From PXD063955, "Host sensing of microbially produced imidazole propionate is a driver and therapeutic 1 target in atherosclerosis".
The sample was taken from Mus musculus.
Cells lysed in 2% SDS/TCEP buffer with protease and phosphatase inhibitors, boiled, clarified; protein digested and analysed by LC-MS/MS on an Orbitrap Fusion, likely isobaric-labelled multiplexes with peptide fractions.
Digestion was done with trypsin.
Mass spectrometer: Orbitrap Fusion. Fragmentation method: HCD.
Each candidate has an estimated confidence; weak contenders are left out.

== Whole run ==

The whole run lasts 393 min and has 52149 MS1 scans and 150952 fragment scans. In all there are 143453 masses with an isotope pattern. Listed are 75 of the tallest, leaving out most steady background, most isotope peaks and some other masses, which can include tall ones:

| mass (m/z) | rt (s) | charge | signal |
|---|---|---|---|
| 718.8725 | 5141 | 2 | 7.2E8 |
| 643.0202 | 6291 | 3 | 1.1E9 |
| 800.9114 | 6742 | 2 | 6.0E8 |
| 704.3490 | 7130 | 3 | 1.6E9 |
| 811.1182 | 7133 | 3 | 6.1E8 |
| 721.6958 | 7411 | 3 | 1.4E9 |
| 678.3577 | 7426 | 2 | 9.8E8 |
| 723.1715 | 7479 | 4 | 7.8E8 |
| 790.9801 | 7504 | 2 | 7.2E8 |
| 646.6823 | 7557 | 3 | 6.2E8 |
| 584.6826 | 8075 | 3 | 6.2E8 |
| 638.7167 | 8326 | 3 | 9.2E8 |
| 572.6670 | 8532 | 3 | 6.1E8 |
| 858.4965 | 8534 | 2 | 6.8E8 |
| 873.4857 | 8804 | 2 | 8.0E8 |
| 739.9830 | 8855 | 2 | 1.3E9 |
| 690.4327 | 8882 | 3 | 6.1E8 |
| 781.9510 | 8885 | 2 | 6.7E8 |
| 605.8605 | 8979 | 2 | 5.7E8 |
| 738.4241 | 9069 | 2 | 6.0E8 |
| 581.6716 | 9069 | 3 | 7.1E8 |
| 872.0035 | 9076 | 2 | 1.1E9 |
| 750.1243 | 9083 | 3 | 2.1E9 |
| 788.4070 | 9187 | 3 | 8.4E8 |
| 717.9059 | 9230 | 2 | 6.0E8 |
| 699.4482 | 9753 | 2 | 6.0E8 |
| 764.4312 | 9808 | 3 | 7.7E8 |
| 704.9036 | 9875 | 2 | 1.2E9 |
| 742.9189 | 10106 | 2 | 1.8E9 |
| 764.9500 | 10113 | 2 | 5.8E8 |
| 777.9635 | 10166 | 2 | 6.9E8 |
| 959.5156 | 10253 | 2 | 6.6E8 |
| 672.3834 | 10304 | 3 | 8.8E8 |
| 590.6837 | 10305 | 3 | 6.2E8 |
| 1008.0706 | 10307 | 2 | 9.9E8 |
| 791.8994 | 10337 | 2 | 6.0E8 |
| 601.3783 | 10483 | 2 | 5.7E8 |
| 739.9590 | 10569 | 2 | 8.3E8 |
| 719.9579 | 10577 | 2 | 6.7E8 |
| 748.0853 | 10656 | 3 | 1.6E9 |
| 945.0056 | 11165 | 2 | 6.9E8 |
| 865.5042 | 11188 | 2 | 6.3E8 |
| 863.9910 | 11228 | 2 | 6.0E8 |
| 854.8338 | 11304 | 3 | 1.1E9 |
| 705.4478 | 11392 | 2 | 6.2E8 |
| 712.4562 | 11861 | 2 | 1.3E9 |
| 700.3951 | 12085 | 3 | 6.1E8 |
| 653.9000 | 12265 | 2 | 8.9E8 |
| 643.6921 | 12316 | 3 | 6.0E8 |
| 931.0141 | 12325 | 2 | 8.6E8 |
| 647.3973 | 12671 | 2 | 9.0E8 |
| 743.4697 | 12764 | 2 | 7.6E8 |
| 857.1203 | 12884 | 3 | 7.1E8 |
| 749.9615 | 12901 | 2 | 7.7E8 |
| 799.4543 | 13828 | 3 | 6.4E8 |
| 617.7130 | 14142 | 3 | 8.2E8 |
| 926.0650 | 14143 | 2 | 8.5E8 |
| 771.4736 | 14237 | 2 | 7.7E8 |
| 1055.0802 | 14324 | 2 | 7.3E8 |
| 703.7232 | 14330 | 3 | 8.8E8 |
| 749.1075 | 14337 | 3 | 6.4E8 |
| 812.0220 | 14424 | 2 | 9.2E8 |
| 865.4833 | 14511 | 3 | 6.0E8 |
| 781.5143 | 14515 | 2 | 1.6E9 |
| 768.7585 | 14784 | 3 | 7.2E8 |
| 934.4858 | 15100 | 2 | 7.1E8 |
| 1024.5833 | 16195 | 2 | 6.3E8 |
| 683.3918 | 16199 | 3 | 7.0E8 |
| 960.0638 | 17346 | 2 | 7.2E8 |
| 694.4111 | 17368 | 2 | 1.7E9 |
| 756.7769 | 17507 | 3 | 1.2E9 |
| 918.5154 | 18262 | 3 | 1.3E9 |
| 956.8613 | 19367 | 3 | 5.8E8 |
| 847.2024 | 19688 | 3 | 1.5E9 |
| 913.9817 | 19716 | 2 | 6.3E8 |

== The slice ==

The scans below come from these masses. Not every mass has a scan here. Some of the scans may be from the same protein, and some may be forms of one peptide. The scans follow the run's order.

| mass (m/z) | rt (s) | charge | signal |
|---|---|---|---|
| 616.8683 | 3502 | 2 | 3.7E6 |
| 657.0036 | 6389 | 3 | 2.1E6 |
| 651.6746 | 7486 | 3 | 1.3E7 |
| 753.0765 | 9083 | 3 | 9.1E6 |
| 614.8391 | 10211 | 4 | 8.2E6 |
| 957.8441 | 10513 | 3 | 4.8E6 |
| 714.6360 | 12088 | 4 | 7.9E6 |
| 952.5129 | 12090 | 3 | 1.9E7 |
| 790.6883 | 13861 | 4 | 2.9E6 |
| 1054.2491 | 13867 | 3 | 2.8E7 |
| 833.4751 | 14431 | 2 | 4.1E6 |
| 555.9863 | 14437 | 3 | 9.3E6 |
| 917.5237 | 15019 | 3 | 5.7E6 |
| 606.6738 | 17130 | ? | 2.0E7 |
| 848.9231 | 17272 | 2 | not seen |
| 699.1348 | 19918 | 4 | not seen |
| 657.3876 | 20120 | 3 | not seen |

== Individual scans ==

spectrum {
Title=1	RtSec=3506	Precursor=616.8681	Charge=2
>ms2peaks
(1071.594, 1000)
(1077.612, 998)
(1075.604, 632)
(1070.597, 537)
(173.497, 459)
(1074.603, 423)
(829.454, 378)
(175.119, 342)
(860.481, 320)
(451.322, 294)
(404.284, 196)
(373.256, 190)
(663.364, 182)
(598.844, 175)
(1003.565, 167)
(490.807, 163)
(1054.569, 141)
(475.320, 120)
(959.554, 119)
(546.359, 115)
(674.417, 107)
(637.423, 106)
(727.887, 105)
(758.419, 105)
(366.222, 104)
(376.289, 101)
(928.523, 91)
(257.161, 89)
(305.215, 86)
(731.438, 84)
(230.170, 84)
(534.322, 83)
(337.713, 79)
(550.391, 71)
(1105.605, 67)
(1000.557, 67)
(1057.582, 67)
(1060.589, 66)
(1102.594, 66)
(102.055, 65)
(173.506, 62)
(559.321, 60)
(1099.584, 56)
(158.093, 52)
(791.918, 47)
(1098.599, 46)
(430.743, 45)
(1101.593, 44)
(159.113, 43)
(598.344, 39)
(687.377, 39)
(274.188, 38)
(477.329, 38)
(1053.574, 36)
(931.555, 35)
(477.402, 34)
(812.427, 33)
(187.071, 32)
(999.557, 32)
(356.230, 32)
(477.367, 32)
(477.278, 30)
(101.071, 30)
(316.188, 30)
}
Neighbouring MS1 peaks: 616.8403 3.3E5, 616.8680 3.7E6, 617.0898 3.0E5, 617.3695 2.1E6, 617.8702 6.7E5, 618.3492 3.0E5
Assignments:
175.119,y1+
274.188,y2+
373.256,y3+
559.321,y5+
687.377,y6+
758.419,y7+
829.454,y8+
404.284,b1+
475.320,b2+
546.359,b3+
674.417,b4+
731.438,b5+
860.481,b6+
959.554,b7+
158.093,y1-NH3+
257.161,y2-NH3+
356.230,y3-NH3+
812.427,y8-NH3+
376.289,a1+
931.555,a7+
101.071,Q immonium
102.055,E immonium
305.215,tag ion
Peptide matches:
1. (tmtpro)-VAAQGEVVR (99%)
From: Bifunctional glutamate/proline--tRNA ligase (Eprs1, Q8CGC7)

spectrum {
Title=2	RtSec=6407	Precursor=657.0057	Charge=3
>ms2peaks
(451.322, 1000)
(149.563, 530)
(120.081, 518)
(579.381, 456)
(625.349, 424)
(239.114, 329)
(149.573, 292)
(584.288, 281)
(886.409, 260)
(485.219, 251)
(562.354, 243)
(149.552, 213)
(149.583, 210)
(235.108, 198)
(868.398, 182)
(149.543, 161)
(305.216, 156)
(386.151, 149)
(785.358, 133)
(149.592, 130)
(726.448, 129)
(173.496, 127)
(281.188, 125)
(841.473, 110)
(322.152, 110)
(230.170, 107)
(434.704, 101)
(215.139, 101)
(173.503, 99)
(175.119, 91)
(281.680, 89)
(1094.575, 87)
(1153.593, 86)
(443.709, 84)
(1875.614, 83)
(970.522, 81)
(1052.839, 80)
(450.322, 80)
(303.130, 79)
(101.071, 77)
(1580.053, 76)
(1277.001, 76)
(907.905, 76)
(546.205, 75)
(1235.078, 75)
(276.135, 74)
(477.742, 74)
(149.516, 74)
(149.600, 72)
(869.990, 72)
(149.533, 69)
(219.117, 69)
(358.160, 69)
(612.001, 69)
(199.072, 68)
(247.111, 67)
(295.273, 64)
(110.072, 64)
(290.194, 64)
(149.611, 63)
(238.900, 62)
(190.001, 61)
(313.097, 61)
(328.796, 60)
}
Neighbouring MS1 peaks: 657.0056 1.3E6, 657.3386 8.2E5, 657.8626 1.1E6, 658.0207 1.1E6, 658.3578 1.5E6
Assignments:
451.322,y1+
579.381,y2+
290.194,y2++
726.448,y3+
841.473,y4+
970.522,y5+
239.114,b2+
386.151,b3+
485.219,b4+
584.288,b5+
785.358,b7+
886.409,b8+
443.709,b8++
562.354,y2-NH3+
281.680,y2-NH3++
322.152,b3-CH4SO+
868.398,b8-H2O+
434.704,b8-H2O++
215.139,int(TL)
219.117,int(M(ox)V-CO)
247.111,int(M(ox)V)
276.135,int(FQ)
303.130,int(SNT)
358.160,int(LED)
101.071,Q immonium
110.072,H immonium
120.081,F immonium
305.216,tag ion
Peptide matches:
1. THM(ox)VVSNTLEDFQK(tmtpro) (99%)
From: Bifunctional glutamate/proline--tRNA ligase (Eprs1, Q8CGC7)

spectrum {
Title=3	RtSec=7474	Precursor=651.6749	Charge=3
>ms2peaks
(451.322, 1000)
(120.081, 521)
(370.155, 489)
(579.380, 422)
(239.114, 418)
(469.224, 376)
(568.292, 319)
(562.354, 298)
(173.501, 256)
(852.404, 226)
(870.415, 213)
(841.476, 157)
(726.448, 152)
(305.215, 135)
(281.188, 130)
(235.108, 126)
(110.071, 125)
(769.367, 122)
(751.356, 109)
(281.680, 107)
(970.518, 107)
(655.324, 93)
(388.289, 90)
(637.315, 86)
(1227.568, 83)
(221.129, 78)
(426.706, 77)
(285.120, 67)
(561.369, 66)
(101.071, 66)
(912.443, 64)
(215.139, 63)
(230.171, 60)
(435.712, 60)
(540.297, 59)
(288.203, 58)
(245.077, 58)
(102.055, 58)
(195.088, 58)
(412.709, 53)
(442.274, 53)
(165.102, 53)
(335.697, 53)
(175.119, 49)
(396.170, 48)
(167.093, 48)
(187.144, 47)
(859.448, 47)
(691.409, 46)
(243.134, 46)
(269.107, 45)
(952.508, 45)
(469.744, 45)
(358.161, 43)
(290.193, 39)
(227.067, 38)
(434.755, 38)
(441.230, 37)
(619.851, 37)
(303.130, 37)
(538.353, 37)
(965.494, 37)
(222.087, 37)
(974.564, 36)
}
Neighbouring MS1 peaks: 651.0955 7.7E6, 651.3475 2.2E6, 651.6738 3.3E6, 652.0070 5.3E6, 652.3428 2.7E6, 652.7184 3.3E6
Relative to scan 2, the neutral mass is about 15.99 Da lighter. Recurring here: scan 2's b2+, y1+, y2+, y2++, y3+, y4+ and y5+. Shifted by that mass: scan 2's b3+ to 370.155, b4+ to 469.224, b5+ to 568.292, b7+ to 769.367, b8+ to 870.415.
Assignments:
451.322,y1+
579.380,y2+
290.193,y2++
726.448,y3+
841.476,y4+
970.518,y5+
239.114,b2+
370.155,b3+
469.224,b4+
568.292,b5+
655.324,b6+
769.367,b7+
870.415,b8+
435.712,b8++
1227.568,b11+
561.369,y2-H2O+
562.354,y2-NH3+
281.680,y2-NH3++
952.508,y5-H2O+
637.315,b6-H2O+
751.356,b7-H2O+
852.404,b8-H2O+
426.706,b8-H2O++
965.494,b9-H2O+
441.230,a4+
540.297,a5+
187.144,int(TL-CO)
215.139,int(TL)
227.067,int(ED-H2O)
243.134,int(LE)
245.077,int(ED)
269.107,int(HM)
285.120,int(SNT-H2O)
303.130,int(SNT)
358.161,int(LED)
101.071,Q immonium
102.055,E immonium
110.071,H immonium
120.081,F immonium
305.215,tag ion
Peptide matches:
1. THMVVSNTLEDFQK(tmtpro) (99%)
From: Bifunctional glutamate/proline--tRNA ligase (Eprs1, Q8CGC7)

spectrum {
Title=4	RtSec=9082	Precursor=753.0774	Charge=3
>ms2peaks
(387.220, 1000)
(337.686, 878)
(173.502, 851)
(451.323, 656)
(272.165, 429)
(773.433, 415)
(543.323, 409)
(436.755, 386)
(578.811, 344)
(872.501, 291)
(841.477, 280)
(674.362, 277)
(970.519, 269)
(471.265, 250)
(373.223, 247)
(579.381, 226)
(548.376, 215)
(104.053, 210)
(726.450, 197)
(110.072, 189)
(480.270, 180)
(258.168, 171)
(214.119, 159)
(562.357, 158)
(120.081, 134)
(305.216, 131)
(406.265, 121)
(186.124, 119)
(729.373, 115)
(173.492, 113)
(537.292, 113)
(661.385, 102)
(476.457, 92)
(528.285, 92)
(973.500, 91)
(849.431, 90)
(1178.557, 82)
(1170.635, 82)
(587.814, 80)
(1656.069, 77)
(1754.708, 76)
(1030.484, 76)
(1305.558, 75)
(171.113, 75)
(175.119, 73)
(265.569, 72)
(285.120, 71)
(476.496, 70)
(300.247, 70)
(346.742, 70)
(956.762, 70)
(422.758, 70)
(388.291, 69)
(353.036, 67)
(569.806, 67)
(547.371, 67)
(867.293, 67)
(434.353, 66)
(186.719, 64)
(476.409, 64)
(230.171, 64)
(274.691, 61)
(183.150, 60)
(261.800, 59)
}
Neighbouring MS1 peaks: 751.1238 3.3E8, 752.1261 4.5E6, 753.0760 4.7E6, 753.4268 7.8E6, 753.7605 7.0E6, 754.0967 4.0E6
Against scan 3, the neutral mass is about 304.21 Da heavier. Shared peaks include scan 3's y1+, y2+, y3+, y4+ and y5+. Moved by the same mass, divided by the ion's charge: scan 3's b2+ to 543.323, b3+ to 674.362, b4+ to 773.433, b5+ to 872.501, b8++ to 587.814.
Assignments:
451.323,y1+
579.381,y2+
726.450,y3+
841.477,y4+
970.519,y5+
406.265,b1+
543.323,b2+
272.165,b2++
674.362,b3+
337.686,b3++
773.433,b4+
387.220,b4++
872.501,b5+
436.755,b5++
480.270,b6++
537.292,b7++
587.814,b8++
562.357,y2-NH3+
471.265,b6-H2O++
528.285,b7-H2O++
578.811,b8-H2O++
104.053,M immonium
110.072,H immonium
120.081,F immonium
305.216,tag ion
Peptide matches:
1. (tmtpro)-THMVVSNTLEDFQK(tmtpro) (99%)
From: Bifunctional glutamate/proline--tRNA ligase (Eprs1, Q8CGC7)

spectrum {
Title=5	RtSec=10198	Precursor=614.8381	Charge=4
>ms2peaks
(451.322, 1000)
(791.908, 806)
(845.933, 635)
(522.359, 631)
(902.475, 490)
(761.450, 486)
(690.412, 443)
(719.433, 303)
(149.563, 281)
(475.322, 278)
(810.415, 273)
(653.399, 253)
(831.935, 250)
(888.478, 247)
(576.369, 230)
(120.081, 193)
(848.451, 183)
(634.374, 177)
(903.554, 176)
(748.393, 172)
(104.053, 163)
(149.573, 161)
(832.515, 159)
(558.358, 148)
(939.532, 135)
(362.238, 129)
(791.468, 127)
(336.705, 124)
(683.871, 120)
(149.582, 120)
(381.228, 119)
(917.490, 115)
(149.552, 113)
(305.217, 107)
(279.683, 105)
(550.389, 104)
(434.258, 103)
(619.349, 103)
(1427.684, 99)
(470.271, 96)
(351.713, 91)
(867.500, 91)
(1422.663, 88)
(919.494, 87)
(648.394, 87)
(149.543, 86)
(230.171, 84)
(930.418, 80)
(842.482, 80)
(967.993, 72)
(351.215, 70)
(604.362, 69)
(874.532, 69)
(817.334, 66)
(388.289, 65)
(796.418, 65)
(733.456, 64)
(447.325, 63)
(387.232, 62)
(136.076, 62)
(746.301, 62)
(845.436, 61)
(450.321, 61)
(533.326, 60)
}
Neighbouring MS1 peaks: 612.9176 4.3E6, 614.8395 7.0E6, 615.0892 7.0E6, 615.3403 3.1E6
Assignments:
451.322,y1+
522.359,y2+
653.399,y3+
619.349,y8++
683.871,y9++
748.393,y10++
791.908,y11++
848.451,y12++
362.238,b1+
475.322,b2+
576.369,b3+
690.412,b4+
761.450,b5+
874.532,b6+
810.415,b12++
845.933,b13++
902.475,b14++
967.993,b15++
558.358,b3-H2O+
447.325,a2+
733.456,a5+
470.271,int(REAL)
104.053,M immonium
305.217,tag ion
Peptide matches:
1. (tmtpro)-GITNALSEEDREALMAK(tmtpro) (99%)
From: Bifunctional glutamate/proline--tRNA ligase (Eprs1, Q8CGC7)

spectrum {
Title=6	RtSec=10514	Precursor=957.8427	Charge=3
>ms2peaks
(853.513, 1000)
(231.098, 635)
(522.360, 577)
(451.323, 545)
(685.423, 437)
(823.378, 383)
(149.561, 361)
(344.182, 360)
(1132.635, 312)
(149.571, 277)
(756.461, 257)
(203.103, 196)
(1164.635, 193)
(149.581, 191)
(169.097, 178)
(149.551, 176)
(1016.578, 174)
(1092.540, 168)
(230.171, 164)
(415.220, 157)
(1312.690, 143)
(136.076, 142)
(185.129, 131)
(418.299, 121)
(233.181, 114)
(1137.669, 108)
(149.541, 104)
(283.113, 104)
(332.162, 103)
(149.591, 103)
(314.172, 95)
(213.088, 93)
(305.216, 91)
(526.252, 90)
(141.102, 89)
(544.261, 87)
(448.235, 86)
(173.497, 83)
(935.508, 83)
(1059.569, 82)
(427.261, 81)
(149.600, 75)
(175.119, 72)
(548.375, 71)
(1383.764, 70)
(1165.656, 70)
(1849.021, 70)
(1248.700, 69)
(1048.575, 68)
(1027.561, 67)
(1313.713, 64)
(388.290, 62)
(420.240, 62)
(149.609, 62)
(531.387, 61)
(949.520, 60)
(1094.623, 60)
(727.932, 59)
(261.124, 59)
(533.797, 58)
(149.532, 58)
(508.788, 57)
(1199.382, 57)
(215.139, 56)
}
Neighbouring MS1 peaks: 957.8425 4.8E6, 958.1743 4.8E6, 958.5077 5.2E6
Assignments:
451.323,y1+
522.360,y2+
685.423,y3+
756.461,y4+
853.513,y5+
427.261,y5++
1016.578,y6+
508.788,y6++
1059.569,y16++
1164.635,y18++
231.098,b2+
344.182,b3+
415.220,b4+
544.261,b5+
1094.623,b10+
1132.635,y18-CH4SO++
213.088,b2-H2O+
526.252,b5-H2O+
203.103,a2+
141.102,int(PA-CO)
169.097,int(PA)
185.129,int(LA)
261.124,int(YP)
314.172,int(ELA)
332.162,int(YPA)
136.076,Y immonium
305.216,tag ion
Peptide matches:
1. TELAEPIAIRPTSETVM(ox)YPAYAK(tmtpro) (95%)
From: Bifunctional glutamate/proline--tRNA ligase (Eprs1, Q8CGC7)

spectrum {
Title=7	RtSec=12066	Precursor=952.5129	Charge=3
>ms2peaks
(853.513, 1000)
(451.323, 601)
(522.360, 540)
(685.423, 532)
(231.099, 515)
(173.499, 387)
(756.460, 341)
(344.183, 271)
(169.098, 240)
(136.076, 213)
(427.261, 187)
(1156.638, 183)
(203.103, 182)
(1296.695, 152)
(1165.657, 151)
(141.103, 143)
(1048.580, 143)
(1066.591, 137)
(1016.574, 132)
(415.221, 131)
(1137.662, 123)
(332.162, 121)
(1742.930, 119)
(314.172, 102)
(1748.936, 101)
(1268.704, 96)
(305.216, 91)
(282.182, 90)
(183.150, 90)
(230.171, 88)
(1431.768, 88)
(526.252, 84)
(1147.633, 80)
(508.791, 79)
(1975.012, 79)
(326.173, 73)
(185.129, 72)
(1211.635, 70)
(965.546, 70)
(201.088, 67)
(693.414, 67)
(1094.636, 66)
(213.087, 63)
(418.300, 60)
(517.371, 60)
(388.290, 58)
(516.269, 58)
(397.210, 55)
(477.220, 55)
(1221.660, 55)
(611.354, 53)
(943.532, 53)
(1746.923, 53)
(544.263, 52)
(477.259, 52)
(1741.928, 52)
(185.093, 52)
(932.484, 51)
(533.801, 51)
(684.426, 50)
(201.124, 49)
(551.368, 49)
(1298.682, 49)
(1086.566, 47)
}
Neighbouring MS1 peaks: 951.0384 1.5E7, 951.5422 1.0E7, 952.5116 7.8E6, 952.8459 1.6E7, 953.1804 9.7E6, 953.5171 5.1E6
Relative to scan 6, this peptide measures about 15.99 Da lighter. Shared peaks include scan 6's y1+, y2+, y3+, y4+, y5+, y5++, y6+ and y6++. Moved by the same mass, divided by the ion's charge: that scan's y18++ to 1156.638.
Assignments:
451.323,y1+
522.360,y2+
685.423,y3+
756.460,y4+
853.513,y5+
427.261,y5++
1016.574,y6+
508.791,y6++
1156.638,y18++
231.099,b2+
344.183,b3+
415.221,b4+
544.263,b5+
1094.636,b10+
213.087,b2-H2O+
326.173,b3-H2O+
397.210,b4-H2O+
526.252,b5-H2O+
203.103,a2+
516.269,a5+
141.103,int(PA-CO)
169.098,int(PA)
185.129,int(LA)
201.088,int(AE)
201.124,int(TV)
282.182,int(PIA)
314.172,int(ELA)
332.162,int(YPA)
551.368,int(PIAIR)
136.076,Y immonium
305.216,tag ion
Peptide matches:
1. TELAEPIAIRPTSETVMYPAYAK(tmtpro) (99%)
From: Bifunctional glutamate/proline--tRNA ligase (Eprs1, Q8CGC7)

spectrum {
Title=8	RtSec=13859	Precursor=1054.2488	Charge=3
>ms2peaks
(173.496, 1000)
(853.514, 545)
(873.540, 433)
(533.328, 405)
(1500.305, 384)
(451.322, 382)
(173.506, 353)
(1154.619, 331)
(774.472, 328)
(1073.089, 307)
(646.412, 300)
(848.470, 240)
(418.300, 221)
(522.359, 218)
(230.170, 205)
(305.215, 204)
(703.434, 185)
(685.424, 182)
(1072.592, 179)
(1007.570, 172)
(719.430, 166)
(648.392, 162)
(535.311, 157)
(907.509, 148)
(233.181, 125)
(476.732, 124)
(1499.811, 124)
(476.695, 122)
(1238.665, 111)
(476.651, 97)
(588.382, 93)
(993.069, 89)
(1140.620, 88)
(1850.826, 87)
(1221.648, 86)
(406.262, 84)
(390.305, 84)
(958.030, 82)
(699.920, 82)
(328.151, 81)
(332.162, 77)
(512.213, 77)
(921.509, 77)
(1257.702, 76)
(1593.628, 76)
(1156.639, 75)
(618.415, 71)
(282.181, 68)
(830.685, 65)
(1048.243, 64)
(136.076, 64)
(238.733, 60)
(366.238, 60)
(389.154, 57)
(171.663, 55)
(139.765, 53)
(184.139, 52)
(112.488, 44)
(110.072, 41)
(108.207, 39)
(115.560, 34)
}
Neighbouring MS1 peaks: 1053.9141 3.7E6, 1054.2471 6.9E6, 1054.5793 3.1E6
Assignments:
451.322,y1+
522.359,y2+
685.424,y3+
853.514,y5+
1156.639,y18++
406.262,b1+
535.311,b2+
648.392,b3+
719.430,b4+
848.470,b5+
699.920,b10++
1072.592,b17++
1048.243,prec-NH3+++
282.181,int(PIA)
332.162,int(YPA)
136.076,Y immonium
305.215,tag ion
1073.089,b17++ iso1
Peptide matches:
1. (tmtpro)-TELAEPIAIRPTSETVMYPAYAK(tmtpro) as its M+1 isotope (50%)
From: Bifunctional glutamate/proline--tRNA ligase (Eprs1, Q8CGC7), if the peptide is right

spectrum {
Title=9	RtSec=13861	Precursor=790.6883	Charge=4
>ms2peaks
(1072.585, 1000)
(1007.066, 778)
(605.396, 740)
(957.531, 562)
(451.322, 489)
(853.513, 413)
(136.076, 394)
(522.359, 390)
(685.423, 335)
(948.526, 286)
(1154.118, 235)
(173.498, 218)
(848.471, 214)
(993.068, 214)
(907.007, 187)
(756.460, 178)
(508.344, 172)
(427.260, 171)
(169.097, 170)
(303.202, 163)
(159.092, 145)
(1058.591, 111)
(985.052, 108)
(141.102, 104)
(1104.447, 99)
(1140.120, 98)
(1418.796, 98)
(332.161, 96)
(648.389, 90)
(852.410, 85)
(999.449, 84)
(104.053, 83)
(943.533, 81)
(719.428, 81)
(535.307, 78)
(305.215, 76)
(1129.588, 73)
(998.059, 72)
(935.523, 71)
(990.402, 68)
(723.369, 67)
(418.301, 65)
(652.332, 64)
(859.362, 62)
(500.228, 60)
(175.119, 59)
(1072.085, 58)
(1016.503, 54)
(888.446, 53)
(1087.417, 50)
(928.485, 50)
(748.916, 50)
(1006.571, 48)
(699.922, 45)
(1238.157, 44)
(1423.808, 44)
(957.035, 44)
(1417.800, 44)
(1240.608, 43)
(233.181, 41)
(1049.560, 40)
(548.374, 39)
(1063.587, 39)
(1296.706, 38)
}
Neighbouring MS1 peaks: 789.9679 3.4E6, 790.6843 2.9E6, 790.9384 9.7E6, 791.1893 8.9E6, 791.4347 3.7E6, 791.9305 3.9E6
Relative to scan 7, the neutral mass is about 304.21 Da heavier. Shared peaks include scan 7's y1+, y2+, y3+, y4+, y5+ and y5++. Shifted by that mass: scan 7's b2+ to 535.307, b3+ to 648.389, b4+ to 719.428, b5+ to 848.471.
Assignments:
451.322,y1+
522.359,y2+
685.423,y3+
756.460,y4+
853.513,y5+
427.260,y5++
535.307,b2+
648.389,b3+
719.428,b4+
848.471,b5+
699.922,b10++
907.007,b14++
957.531,b15++
1007.066,b16++
1072.585,b17++
1154.118,b18++
1238.157,b20++
948.526,b15-H2O++
998.059,b16-H2O++
1063.587,b17-H2O++
141.102,int(PA-CO)
169.097,int(PA)
332.161,int(YPA)
104.053,M immonium
136.076,Y immonium
305.215,tag ion
Peptide matches:
1. (tmtpro)-TELAEPIAIRPTSETVMYPAYAK(tmtpro) (99%)
From: Bifunctional glutamate/proline--tRNA ligase (Eprs1, Q8CGC7)

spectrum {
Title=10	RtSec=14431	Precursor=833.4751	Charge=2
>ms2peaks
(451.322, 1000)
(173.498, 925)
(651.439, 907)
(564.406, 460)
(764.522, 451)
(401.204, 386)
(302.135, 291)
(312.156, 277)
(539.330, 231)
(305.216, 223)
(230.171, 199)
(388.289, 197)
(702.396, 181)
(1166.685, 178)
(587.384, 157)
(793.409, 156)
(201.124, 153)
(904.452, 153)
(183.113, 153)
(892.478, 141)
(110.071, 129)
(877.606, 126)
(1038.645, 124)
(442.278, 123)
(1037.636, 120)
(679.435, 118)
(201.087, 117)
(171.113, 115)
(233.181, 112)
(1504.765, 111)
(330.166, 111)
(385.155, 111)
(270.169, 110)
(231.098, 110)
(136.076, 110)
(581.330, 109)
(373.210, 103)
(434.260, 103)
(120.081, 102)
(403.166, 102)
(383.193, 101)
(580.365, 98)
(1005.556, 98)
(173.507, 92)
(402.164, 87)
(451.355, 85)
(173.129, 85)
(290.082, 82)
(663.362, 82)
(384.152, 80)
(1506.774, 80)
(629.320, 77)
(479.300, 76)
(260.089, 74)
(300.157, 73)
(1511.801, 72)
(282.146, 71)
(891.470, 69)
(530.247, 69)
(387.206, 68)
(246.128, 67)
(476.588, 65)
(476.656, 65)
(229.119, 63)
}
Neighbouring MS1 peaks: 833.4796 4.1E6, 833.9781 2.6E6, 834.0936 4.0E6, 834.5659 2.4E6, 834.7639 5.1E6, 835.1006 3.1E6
Assignments:
451.322,y1+
564.406,y2+
651.439,y3+
764.522,y4+
877.606,y5+
1037.636,y6+
1166.685,y7+
201.124,b2+
330.166,b3+
401.204,b4+
629.320,b6+
183.113,b2-H2O+
312.156,b3-H2O+
383.193,b4-H2O+
173.129,a2+
373.210,a4+
171.113,int(AV)
201.087,int(EA)
229.119,int(VE)
231.098,int(TE)
282.146,int(EAV-H2O)
290.082,int(EC(cam))
300.157,int(EAV)
302.135,int(TEA)
385.155,int(EC(cam)L-H2O)
387.206,int(C(cam)LL)
403.166,int(EC(cam)L)
305.216,tag ion
1038.645,y6+ iso1
Peptide matches:
1. VTEAVEC(cam)LLSLK(tmtpro) (99%)
From: Bifunctional glutamate/proline--tRNA ligase (Eprs1, Q8CGC7)

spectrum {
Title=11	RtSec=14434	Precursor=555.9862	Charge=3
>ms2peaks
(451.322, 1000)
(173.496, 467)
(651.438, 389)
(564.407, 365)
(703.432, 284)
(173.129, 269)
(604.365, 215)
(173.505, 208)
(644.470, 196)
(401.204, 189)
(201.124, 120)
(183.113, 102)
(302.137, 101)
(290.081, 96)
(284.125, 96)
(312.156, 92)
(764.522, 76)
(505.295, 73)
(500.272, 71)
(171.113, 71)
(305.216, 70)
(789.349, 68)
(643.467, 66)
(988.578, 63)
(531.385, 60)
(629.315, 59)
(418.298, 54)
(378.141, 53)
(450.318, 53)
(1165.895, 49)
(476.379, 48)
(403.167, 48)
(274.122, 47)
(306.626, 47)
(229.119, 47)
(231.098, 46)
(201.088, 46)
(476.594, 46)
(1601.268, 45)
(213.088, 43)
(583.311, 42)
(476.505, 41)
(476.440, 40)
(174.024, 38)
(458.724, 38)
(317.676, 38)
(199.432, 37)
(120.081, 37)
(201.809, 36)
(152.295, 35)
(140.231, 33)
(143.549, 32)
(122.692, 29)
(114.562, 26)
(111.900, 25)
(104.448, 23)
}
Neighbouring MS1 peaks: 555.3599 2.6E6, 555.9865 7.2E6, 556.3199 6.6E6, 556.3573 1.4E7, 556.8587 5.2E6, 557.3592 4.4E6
The same neutral mass as scan 10, at another charge and at about the same time. Shared peaks include that scan's b2+, b4+, b6+, y1+, y2+, y3+ and y4+.
Assignments:
451.322,y1+
564.407,y2+
651.438,y3+
764.522,y4+
201.124,b2+
401.204,b4+
500.272,b5+
629.315,b6+
789.349,b7+
183.113,b2-H2O+
312.156,b3-H2O+
173.129,a2+
171.113,int(AV)
201.088,int(EA)
213.088,int(TE-H2O)
229.119,int(VE)
231.098,int(TE)
274.122,int(C(cam)L)
284.125,int(TEA-H2O)
290.081,int(EC(cam))
302.137,int(TEA)
403.167,int(EC(cam)L)
305.216,tag ion
Peptide matches:
1. VTEAVEC(cam)LLSLK(tmtpro) (99%)
From: Bifunctional glutamate/proline--tRNA ligase (Eprs1, Q8CGC7)

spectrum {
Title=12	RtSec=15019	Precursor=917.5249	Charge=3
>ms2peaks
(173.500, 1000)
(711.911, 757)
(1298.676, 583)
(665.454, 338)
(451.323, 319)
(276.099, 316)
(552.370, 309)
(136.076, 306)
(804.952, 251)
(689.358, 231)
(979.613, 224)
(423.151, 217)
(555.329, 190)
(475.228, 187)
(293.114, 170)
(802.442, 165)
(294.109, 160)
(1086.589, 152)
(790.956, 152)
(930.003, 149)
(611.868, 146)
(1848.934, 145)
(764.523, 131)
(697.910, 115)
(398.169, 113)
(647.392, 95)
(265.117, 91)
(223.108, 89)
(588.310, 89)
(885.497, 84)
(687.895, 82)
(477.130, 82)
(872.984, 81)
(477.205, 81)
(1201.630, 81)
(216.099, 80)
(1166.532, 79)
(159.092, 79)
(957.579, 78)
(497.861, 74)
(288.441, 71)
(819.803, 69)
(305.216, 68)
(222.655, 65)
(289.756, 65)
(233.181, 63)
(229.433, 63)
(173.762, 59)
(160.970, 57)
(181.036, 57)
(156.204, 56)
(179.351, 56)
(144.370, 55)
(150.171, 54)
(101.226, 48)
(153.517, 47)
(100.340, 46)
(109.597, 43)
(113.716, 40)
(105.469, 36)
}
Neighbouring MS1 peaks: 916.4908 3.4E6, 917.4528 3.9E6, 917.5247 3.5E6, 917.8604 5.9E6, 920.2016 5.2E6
Assignments:
451.323,y1+
552.370,y2+
665.454,y3+
764.523,y4+
979.613,y6+
555.329,b4++
611.868,b5++
647.392,b6++
711.911,b7++
804.952,b8++
930.003,b10++
136.076,Y immonium
159.092,W immonium
305.216,tag ion
Peptide matches:
1. (tmtpro)-K(tmtpro)EENLAEWYSQVITK(tmtpro) (99%)
From: Bifunctional glutamate/proline--tRNA ligase (Eprs1, Q8CGC7)

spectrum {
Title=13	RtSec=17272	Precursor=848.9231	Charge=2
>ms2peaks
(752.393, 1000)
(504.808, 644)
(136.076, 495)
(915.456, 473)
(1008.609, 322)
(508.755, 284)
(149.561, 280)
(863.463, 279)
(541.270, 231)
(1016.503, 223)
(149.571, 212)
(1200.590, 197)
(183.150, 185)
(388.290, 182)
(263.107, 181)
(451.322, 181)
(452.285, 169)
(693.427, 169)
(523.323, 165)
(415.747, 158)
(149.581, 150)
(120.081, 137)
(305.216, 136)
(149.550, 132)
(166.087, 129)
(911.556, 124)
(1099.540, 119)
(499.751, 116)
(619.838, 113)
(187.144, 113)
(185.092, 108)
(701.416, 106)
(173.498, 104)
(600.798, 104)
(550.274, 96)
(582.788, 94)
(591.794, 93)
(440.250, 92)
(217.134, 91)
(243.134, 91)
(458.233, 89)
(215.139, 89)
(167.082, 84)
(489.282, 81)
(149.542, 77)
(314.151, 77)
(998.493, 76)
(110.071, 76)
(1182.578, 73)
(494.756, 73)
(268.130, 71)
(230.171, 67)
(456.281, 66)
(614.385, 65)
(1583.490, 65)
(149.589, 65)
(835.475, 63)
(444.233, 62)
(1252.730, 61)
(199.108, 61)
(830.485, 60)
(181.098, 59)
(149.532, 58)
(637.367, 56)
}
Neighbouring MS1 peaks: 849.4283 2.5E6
Assignments:
166.087,y1+
452.285,b1+
523.323,b2+
637.367,b4+
752.393,b5+
915.456,b6+
1016.503,b7+
998.493,b7-H2O+
1099.540,b8-H2O+
1200.590,b9-H2O+
120.081,F immonium
136.076,Y immonium
305.216,tag ion
Peptide matches:
1. (tmtpro)-FAGGDYTTTIEAF (99%)
From: Bifunctional glutamate/proline--tRNA ligase (Eprs1, Q8CGC7)

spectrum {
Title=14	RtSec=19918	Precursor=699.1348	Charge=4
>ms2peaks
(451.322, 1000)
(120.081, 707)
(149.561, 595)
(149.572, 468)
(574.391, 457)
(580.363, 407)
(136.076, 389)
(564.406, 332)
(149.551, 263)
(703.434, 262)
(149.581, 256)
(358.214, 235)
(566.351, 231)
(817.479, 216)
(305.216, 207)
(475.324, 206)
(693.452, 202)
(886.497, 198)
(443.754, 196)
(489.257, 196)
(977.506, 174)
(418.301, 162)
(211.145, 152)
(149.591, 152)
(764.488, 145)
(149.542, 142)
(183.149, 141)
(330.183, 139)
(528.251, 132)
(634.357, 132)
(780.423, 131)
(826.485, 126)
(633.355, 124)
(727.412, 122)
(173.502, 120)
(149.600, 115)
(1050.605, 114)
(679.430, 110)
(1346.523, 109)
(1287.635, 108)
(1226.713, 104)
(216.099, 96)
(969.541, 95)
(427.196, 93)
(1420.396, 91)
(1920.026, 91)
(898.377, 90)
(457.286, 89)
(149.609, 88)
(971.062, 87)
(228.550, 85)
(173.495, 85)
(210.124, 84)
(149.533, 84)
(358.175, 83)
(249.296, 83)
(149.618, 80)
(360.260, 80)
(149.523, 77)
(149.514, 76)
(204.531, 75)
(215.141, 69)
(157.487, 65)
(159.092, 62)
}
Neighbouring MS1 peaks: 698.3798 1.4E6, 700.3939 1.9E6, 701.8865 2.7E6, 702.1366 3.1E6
Assignments:
451.322,y1+
580.363,y2+
693.452,y3+
764.488,y4+
1050.605,y7+
418.301,b1+
475.324,b2+
574.391,b3+
703.434,b4+
817.479,b5+
977.506,b6+
1287.635,b8+
358.175,int(SQAA)
358.214,int(FPI)
457.286,int(PIFV)
120.081,F immonium
136.076,Y immonium
305.216,tag ion
Peptide matches:
1. (tmtpro)-LGVENC(cam)YFPIFVSQAALEK(tmtpro) (99%)
From: Bifunctional glutamate/proline--tRNA ligase (Eprs1, Q8CGC7)

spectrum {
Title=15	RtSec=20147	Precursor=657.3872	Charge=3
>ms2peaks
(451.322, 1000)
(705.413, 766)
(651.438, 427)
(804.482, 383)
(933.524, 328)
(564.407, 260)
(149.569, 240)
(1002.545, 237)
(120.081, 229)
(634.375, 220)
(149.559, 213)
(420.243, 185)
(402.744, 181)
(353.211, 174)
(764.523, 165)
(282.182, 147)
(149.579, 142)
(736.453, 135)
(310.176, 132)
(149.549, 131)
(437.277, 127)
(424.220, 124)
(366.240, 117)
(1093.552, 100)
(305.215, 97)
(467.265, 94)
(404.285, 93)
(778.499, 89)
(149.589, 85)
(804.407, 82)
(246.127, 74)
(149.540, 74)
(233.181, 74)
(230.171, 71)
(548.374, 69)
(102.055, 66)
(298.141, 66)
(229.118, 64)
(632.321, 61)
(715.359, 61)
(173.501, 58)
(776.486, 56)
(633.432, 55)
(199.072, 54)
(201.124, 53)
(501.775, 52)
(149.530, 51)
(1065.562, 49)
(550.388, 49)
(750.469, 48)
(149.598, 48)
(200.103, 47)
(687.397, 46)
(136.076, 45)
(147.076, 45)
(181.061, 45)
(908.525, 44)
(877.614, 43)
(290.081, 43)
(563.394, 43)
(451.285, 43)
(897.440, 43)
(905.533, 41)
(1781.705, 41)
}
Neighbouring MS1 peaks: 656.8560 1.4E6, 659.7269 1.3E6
Compared with scan 11, the neutral mass is about 304.20 Da heavier. Shared peaks include that scan's y1+, y2+, y3+ and y4+. Shifted by that mass: that scan's b4+ to 705.413, b5+ to 804.482, b6+ to 933.524, b7+ to 1093.552.
Assignments:
451.322,y1+
564.407,y2+
651.438,y3+
764.523,y4+
877.614,y5+
404.285,b1+
634.375,b3+
705.413,b4+
804.482,b5+
933.524,b6+
1093.552,b7+
633.432,y3-H2O+
687.397,b4-H2O+
776.486,a5+
905.533,a6+
1065.562,a7+
201.124,int(LS)
229.118,int(VE)
290.081,int(EC(cam))
102.055,E immonium
305.215,tag ion
Peptide matches:
1. (tmtpro)-VTEAVEC(cam)LLSLK(tmtpro) (99%)
From: Bifunctional glutamate/proline--tRNA ligase (Eprs1, Q8CGC7)

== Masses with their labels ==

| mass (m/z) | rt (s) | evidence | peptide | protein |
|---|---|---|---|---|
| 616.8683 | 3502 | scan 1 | (tmtpro)-VAAQGEVVR | Eprs1 |
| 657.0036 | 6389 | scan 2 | THM(ox)VVSNTLEDFQK(tmtpro) | Eprs1 |
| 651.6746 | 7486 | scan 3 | THMVVSNTLEDFQK(tmtpro) | Eprs1 |
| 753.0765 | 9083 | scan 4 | (tmtpro)-THMVVSNTLEDFQK(tmtpro) | Eprs1 |
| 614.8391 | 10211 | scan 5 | (tmtpro)-GITNALSEEDREALMAK(tmtpro) | Eprs1 |
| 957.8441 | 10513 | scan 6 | TELAEPIAIRPTSETVM(ox)YPAYAK(tmtpro) | Eprs1 |
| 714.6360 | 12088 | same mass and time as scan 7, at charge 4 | TELAEPIAIRPTSETVMYPAYAK(tmtpro) | Eprs1 |
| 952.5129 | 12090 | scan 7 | TELAEPIAIRPTSETVMYPAYAK(tmtpro) | Eprs1 |
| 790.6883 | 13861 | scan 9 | (tmtpro)-TELAEPIAIRPTSETVMYPAYAK(tmtpro) | Eprs1 |
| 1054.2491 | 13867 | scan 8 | (tmtpro)-TELAEPIAIRPTSETVMYPAYAK(tmtpro) as its M+1 isotope (only a guess) | Eprs1, if the peptide is right |
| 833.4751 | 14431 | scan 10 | VTEAVEC(cam)LLSLK(tmtpro) | Eprs1 |
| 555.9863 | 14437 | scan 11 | VTEAVEC(cam)LLSLK(tmtpro) | Eprs1 |
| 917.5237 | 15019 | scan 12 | (tmtpro)-K(tmtpro)EENLAEWYSQVITK(tmtpro) | Eprs1 |
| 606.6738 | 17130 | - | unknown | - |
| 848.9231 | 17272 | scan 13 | (tmtpro)-FAGGDYTTTIEAF | Eprs1 |
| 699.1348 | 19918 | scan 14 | (tmtpro)-LGVENC(cam)YFPIFVSQAALEK(tmtpro) | Eprs1 |
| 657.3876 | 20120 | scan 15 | (tmtpro)-VTEAVEC(cam)LLSLK(tmtpro) | Eprs1 |

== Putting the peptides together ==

- Scans 1, 2, 3, 4, 5, 6, 7, 9, 10, 11, 12, 13, 14 and 15: 8 peptides of Bifunctional glutamate/proline--tRNA ligase (Eprs1, Q8CGC7). These scans cover residues 830-838, 850-861, 1020-1034, 1071-1089, 1110-1132, 1216-1228, 1310-1326 and 1422-1435 of its 1512 residues. Scan 8 may belong here too.